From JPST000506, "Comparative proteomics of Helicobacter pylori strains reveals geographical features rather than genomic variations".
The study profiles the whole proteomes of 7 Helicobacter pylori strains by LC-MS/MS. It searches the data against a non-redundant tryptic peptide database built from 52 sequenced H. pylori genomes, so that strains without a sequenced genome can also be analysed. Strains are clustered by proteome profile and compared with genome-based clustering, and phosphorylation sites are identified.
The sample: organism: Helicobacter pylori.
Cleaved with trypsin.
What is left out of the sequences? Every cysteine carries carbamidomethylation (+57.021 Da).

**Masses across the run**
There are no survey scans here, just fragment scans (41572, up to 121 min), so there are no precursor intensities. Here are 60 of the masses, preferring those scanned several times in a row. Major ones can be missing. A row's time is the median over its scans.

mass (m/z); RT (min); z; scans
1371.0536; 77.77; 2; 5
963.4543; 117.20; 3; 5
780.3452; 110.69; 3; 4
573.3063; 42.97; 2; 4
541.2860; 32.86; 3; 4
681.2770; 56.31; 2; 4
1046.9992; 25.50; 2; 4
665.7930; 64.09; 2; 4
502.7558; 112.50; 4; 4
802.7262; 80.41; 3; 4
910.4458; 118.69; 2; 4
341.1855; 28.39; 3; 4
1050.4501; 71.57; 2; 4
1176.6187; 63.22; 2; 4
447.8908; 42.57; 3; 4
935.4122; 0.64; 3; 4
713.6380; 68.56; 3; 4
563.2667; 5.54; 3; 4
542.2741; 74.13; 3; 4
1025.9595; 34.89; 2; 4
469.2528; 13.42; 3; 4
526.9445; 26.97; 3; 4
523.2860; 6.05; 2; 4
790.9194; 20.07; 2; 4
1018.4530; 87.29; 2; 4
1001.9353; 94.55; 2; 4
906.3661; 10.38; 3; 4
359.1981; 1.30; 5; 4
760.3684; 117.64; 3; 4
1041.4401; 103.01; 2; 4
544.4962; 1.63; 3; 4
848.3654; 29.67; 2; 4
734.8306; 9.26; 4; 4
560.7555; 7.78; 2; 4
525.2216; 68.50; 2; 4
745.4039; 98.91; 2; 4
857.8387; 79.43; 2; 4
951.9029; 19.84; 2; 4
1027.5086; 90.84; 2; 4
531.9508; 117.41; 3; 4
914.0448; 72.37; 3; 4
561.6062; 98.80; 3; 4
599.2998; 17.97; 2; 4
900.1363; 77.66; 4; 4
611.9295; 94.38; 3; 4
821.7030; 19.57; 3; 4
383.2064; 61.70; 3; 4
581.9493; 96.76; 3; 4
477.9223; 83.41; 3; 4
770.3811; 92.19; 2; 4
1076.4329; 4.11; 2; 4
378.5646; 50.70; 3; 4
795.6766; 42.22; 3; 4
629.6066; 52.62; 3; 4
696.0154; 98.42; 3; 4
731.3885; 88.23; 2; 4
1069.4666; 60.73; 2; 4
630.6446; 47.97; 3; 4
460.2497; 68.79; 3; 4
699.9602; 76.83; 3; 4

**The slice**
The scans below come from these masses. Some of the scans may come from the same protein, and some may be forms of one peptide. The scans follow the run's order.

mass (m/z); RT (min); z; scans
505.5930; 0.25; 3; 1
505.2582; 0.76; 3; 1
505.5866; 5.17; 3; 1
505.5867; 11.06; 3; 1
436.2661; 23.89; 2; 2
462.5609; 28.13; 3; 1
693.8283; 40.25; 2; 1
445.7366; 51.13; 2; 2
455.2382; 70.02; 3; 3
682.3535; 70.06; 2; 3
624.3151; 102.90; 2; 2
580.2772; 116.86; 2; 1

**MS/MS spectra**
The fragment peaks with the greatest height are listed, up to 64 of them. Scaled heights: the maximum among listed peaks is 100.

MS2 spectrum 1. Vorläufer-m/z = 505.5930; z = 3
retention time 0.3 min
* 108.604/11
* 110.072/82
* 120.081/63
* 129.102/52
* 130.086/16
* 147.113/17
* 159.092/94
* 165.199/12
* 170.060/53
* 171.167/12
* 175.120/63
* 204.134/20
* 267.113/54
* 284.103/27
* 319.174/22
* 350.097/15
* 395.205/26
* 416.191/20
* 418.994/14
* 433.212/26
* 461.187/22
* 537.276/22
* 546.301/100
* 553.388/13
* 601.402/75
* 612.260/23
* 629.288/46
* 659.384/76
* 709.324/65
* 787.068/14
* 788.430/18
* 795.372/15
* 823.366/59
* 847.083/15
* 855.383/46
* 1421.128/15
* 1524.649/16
Putative peptide: KEQENPEILNGSR via the M+1 peak
Probability correct: 99%
Source protein: Signal recognition particle protein (ffh, P56005)
Matched peaks: 175.12 is y1, 319.17 is y3, 433.21 is y4, 546.30 is y5, 659.38 is y6, 788.43 is y7, 629.29 is b5, 855.38 is b7, 416.19 is y4-NH3, 612.26 is b5-NH3, 709.32 is b6-NH3

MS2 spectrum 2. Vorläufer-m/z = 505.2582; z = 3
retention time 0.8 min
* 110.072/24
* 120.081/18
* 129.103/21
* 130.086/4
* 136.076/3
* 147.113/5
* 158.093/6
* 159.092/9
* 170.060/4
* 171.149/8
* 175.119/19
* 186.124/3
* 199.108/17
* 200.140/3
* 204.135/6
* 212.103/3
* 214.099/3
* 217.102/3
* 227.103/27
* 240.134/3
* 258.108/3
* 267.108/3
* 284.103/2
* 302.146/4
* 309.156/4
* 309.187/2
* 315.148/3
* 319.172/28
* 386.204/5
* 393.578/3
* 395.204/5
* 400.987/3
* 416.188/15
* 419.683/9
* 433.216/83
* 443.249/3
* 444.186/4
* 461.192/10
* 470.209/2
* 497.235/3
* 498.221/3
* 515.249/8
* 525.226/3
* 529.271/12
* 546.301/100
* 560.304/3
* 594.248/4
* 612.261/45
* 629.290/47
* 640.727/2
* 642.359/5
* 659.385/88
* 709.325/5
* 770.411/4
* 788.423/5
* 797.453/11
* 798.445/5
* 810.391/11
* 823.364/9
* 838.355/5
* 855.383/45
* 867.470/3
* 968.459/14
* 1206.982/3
Putative peptide: KEQENPEILNGSR
Probability correct: 99%
Source protein: Signal recognition particle protein (ffh, P56005)
Matched peaks: 175.12 is y1, 319.17 is y3, 433.22 is y4, 546.30 is y5, 659.39 is y6, 788.42 is y7, 386.20 is b3, 515.25 is b4, 629.29 is b5, 315.15 is b5++, 855.38 is b7, 158.09 is y1-NH3, 302.15 is y3-NH3, 416.19 is y4-NH3, 529.27 is y5-NH3, 642.36 is y6-NH3, 770.41 is y7-H2O, 867.47 is y8-H2O, 240.13 is b2-H2O, 497.24 is b4-H2O, 498.22 is b4-NH3, 612.26 is b5-NH3, 838.36 is b7-NH3, 419.68 is b7-NH3++, 199.11 is int(PE-CO), 212.10 is int(NP), 227.10 is int(PE), 258.11 is int(EQ)

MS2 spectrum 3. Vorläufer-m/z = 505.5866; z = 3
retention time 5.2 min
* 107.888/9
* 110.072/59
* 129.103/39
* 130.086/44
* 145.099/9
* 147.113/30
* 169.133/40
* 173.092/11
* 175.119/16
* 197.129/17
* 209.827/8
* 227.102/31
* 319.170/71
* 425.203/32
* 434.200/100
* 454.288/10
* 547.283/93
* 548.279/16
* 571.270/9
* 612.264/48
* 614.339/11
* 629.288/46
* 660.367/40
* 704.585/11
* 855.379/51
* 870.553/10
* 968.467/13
Against scan 2, this peptide measures about 0.99 Da heavier. The peaks in common include scan 2's b5, b7, y1 and y3. Shifted by that mass: that scan's y4 to 434.20, y5 to 547.28, y6 to 660.37.
Putative peptide: KEQENPEILN[Deamidated]GSR
Probability correct: 99%
Source protein: Signal recognition particle protein (ffh, P56005)
Matched peaks: 175.12 is y1, 319.17 is y3, 434.20 is y4, 547.28 is y5, 660.37 is y6, 629.29 is b5, 855.38 is b7, 968.47 is b8, 612.26 is b5-NH3, 227.10 is int(PE)

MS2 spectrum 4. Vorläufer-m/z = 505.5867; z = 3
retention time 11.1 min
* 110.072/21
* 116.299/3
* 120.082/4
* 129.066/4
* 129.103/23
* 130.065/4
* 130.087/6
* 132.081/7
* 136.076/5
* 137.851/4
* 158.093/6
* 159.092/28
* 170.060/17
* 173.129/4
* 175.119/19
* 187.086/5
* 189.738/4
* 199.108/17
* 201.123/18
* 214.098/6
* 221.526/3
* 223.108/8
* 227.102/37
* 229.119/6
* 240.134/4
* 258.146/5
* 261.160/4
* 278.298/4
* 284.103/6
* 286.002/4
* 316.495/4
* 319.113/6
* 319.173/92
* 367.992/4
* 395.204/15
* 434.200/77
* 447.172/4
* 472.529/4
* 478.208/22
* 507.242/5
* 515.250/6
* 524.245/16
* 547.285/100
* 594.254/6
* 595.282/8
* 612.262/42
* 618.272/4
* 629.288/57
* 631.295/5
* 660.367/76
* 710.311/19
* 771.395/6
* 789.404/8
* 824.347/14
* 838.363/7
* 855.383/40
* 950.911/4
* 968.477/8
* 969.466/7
Same precursor as scan 3, but 6 min later. Shared peaks include scan 3's b5, b7, b8, y1, y3, y4, y5 and y6.
Putative peptide: KEQENPEILN[Deamidated]GSR
Probability correct: 99%
Source protein: Signal recognition particle protein (ffh, P56005)
Matched peaks: 175.12 is y1, 319.17 is y3, 434.20 is y4, 547.29 is y5, 660.37 is y6, 789.40 is y7, 395.20 is y7++, 258.15 is b2, 515.25 is b4, 629.29 is b5, 855.38 is b7, 968.48 is b8, 158.09 is y1-NH3, 771.40 is y7-H2O, 240.13 is b2-H2O, 612.26 is b5-NH3, 838.36 is b7-NH3, 199.11 is int(PE-CO), 201.12 is int(LN[Deamidated]-CO), 227.10 is int(PE), 229.12 is int(LN[Deamidated])

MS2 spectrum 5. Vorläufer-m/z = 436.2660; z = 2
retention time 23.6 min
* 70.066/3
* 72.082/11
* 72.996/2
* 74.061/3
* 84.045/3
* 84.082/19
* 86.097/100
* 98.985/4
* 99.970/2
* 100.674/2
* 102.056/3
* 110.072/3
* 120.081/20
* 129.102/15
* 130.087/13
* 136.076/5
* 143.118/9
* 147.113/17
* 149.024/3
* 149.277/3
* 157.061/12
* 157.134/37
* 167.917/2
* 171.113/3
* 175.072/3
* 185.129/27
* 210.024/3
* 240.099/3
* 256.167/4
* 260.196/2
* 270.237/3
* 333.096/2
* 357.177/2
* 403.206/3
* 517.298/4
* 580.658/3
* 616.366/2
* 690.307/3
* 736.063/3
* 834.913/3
Putative peptide: LAAVEQLK
Probability correct: 98%
Source protein: Signal recognition particle protein (ffh, P56005)
Matched peaks: 147.11 is y1, 260.20 is y2, 517.30 is y4, 616.37 is y5, 185.13 is b2, 256.17 is b3, 129.10 is y1-H2O, 130.09 is y1-NH3, 157.13 is a2, 143.12 is int(AV-CO), 171.11 is int(AV), 357.18 is int(VEQ), 72.08 is immonium V, 84.05 is immonium E-H2O, 84.08 is immonium K-NH3, 86.10 is immonium L/I, 102.06 is immonium E

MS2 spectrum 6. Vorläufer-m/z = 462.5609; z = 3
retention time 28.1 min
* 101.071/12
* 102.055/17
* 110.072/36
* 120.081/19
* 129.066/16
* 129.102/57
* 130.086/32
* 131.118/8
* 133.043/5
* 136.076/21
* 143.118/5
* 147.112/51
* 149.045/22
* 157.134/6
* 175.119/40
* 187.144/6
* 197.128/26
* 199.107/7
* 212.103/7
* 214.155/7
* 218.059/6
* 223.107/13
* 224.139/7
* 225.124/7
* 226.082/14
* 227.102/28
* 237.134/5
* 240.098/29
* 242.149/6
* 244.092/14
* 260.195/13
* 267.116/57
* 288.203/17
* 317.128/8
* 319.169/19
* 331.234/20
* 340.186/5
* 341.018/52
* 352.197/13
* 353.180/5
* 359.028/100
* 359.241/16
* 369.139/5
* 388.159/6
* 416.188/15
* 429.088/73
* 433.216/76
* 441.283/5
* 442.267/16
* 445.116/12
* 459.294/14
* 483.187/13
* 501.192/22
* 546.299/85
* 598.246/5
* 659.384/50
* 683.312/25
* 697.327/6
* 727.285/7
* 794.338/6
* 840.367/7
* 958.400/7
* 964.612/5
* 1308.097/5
Against scan 2, this peptide measures about 128.09 Da lighter. Recurring here: that scan's y1, y3, y4, y5 and y6. Shifted by that mass: scan 2's b5 to 501.19 (b4 here), b7 to 727.29 (b6 here).
Putative peptide: EQENPEILNGSR
Probability correct: 99%
Source protein: Signal recognition particle protein (ffh, P56005)
Matched peaks: 175.12 is y1, 319.17 is y3, 433.22 is y4, 546.30 is y5, 659.38 is y6, 501.19 is b4, 598.25 is b5, 727.29 is b6, 840.37 is b7, 416.19 is y4-NH3, 240.10 is b2-H2O, 369.14 is b3-H2O, 483.19 is b4-H2O, 102.06 is a1, 340.19 is int(PEI), 101.07 is immonium Q

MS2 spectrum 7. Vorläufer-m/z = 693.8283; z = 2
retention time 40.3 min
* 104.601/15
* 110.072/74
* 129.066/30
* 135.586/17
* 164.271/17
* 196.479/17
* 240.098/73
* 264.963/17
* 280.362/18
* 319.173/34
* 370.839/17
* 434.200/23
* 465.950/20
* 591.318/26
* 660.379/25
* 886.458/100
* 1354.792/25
Against scan 6, this peptide measures about 0.98 Da heavier. Shared peaks include scan 6's y3. Moved by the same mass: that scan's y4 to 434.20, y6 to 660.38.
Putative peptide: EQENPEILN[Deamidated]GSR
Probability correct: 90%
Source protein: Signal recognition particle protein (ffh, P56005)
Matched peaks: 319.17 is y3, 434.20 is y4, 660.38 is y6, 886.46 is y8, 240.10 is b2-H2O

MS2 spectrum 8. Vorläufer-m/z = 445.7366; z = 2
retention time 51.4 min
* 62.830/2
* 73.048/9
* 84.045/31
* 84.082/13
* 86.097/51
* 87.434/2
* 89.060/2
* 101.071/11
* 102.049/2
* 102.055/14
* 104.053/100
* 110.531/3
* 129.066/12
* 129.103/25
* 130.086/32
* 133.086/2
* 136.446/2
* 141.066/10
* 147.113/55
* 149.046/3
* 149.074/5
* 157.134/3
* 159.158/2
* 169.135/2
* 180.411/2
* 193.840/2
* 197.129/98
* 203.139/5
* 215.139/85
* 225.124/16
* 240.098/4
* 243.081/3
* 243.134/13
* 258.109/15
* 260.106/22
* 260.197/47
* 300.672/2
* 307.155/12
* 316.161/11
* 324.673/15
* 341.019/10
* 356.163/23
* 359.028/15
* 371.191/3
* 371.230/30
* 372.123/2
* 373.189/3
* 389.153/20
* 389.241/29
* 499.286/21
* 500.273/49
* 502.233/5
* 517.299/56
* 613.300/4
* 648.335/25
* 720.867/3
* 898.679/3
Putative peptide: ELMQELK
Probability correct: 80%
Source protein: Signal recognition particle protein (ffh, P56005), if the peptide is right
Matched peaks: 147.11 is y1, 260.20 is y2, 389.24 is y3, 517.30 is y4, 648.34 is y5, 324.67 is y5++, 243.13 is b2, 502.23 is b4, 129.10 is y1-H2O, 130.09 is y1-NH3, 371.23 is y3-H2O, 499.29 is y4-H2O, 500.27 is y4-NH3, 316.16 is y5-NH3++, 225.12 is b2-H2O, 356.16 is b3-H2O, 102.06 is a1, 215.14 is a2, 240.10 is int(QE-H2O), 258.11 is int(QE), 260.11 is int(MQ), 371.19 is int(QEL), 373.19 is int(LMQ), 84.05 is immonium E-H2O, 84.08 is immonium K-NH3, 86.10 is immonium L/I, 101.07 is immonium Q, 104.05 is immonium M

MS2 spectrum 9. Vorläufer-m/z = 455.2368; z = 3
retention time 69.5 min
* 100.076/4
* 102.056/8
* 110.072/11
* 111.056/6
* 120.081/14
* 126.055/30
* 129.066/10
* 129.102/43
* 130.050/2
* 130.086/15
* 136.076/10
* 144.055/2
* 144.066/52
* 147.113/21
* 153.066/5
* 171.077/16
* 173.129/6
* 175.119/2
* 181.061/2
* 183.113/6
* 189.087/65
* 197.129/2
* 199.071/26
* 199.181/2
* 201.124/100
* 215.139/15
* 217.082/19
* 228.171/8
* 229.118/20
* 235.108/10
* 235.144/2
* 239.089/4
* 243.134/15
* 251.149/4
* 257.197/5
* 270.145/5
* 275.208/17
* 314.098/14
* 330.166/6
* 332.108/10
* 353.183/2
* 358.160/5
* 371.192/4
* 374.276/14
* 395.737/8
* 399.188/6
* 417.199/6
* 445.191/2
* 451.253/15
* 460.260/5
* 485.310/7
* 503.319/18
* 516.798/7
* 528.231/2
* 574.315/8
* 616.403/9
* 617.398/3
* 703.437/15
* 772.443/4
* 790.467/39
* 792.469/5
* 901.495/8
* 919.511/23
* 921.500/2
Putative peptide: DTDLESSLEVKK
Probability correct: 99%
Source protein: Signal recognition particle protein (ffh, P56005)
Matched peaks: 147.11 is y1, 275.21 is y2, 374.28 is y3, 503.32 is y4, 616.40 is y5, 703.44 is y6, 790.47 is y7, 395.74 is y7++, 919.51 is y8, 460.26 is y8++, 516.80 is y9++, 574.32 is y10++, 217.08 is b2, 332.11 is b3, 445.19 is b4, 129.10 is y1-H2O, 130.09 is y1-NH3, 257.20 is y2-H2O, 485.31 is y4-H2O, 901.50 is y8-H2O, 451.25 is y8-H2O++, 199.07 is b2-H2O, 314.10 is b3-H2O, 189.09 is a2, 417.20 is a4, 173.13 is int(SL-CO), 183.11 is int(SL-H2O), 201.12 is int(SL), 215.14 is int(LE-CO), 228.17 is int(VK), 229.12 is int(DL), 243.13 is int(LE), 330.17 is int(TDL), 358.16 is int(DLE), 102.06 is immonium E

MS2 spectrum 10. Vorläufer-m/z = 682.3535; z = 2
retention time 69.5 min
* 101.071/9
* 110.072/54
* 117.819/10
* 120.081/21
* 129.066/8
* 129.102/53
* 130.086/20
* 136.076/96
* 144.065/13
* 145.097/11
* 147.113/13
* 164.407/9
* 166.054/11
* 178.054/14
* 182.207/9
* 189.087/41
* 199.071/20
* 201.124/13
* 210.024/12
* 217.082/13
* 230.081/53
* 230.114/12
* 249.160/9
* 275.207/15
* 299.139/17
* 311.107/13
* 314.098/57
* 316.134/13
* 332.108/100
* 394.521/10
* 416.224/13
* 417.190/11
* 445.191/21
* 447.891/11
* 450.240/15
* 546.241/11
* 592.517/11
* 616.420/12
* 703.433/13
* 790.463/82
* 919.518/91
The same neutral mass as scan 9, in a different charge state and at about the same time. Shared peaks include scan 9's b2, b3, b4, y1, y2, y6, y7 and y8.
Putative peptide: DTDLESSLEVKK
Probability correct: 99%
Source protein: Signal recognition particle protein (ffh, P56005)
Matched peaks: 147.11 is y1, 275.21 is y2, 703.43 is y6, 790.46 is y7, 919.52 is y8, 217.08 is b2, 332.11 is b3, 445.19 is b4, 129.10 is y1-H2O, 130.09 is y1-NH3, 199.07 is b2-H2O, 314.10 is b3-H2O, 189.09 is a2, 201.12 is int(SL)

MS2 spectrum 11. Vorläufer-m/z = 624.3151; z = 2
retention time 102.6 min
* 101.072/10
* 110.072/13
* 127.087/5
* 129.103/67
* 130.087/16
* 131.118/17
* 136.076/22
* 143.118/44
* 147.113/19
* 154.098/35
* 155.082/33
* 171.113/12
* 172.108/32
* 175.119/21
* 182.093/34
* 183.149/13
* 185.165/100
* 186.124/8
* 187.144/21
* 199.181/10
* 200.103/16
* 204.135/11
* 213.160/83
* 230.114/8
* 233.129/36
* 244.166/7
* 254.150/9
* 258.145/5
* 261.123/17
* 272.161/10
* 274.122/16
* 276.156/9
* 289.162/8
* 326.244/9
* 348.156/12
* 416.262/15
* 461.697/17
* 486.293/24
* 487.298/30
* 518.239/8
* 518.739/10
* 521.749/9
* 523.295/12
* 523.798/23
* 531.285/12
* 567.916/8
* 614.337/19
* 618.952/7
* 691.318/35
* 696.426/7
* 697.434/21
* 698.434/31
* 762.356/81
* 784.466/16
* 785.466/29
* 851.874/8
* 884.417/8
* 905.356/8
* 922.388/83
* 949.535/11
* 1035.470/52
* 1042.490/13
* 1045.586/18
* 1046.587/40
Putative peptide: VLLCACDLQR
Probability correct: 99%
Source protein: Signal recognition particle protein (ffh, P56005)
Matched peaks: 175.12 is y1, 416.26 is y3, 531.29 is y4, 691.32 is y5, 762.36 is y6, 922.39 is y7, 461.70 is y7++, 1035.47 is y8, 518.24 is y8++, 213.16 is b2, 326.24 is b3, 905.36 is y7-NH3, 185.17 is a2, 101.07 is immonium Q, 518.74 is y8++ isotope

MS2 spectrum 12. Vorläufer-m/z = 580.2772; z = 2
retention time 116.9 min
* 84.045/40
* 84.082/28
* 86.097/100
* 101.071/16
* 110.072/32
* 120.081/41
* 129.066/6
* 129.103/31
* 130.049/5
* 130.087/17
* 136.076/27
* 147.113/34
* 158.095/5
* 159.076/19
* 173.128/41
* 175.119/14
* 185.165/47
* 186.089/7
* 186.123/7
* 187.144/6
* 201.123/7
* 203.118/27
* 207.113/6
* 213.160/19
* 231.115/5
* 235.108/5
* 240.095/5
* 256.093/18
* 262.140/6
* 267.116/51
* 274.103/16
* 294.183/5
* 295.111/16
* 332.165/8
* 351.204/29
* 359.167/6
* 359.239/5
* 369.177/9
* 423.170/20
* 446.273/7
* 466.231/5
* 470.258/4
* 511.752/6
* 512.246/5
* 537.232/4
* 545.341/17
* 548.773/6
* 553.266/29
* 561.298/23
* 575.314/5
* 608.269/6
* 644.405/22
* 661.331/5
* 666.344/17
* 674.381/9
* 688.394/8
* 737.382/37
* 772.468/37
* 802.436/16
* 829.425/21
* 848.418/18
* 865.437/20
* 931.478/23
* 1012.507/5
Putative peptide: M[Oxidation]FQALSDGFK
Probability correct: 99%
Source protein: Signal recognition particle protein (ffh, P56005)
Matched peaks: 147.11 is y1, 294.18 is y2, 351.20 is y3, 466.23 is y4, 553.27 is y5, 666.34 is y6, 737.38 is y7, 865.44 is y8, 1012.51 is y9, 295.11 is b2, 423.17 is b3, 129.10 is y1-H2O, 130.09 is y1-NH3, 848.42 is y8-NH3, 231.12 is b2-CH4SO, 267.12 is a2, 84.05 is immonium Q-NH3, 84.08 is immonium K-NH3, 86.10 is immonium L/I, 101.07 is immonium Q, 120.08 is immonium F

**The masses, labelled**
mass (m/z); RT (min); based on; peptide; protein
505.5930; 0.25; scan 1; KEQENPEILNGSR via the M+1 peak; ffh
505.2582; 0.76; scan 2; KEQENPEILNGSR; ffh
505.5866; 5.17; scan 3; KEQENPEILN[Deamidated]GSR; ffh
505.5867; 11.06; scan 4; KEQENPEILN[Deamidated]GSR; ffh
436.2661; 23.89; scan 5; LAAVEQLK; ffh
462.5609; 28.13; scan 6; EQENPEILNGSR; ffh
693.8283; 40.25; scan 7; EQENPEILN[Deamidated]GSR; ffh
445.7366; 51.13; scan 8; ELMQELK (uncertain); ffh, if the peptide is right
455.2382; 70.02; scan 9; DTDLESSLEVKK; ffh
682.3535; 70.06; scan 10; DTDLESSLEVKK; ffh
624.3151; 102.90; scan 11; VLLCACDLQR; ffh
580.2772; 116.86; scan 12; M[Oxidation]FQALSDGFK; ffh

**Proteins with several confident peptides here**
- Scans 1, 2, 3, 4, 5, 6, 7, 9, 10, 11 and 12: 6 peptides of Signal recognition particle protein (ffh, P56005). These scans cover residues 1-10, 125-142, 357-368 and 379-391 of its 448 residues. Scan 8 may belong here too.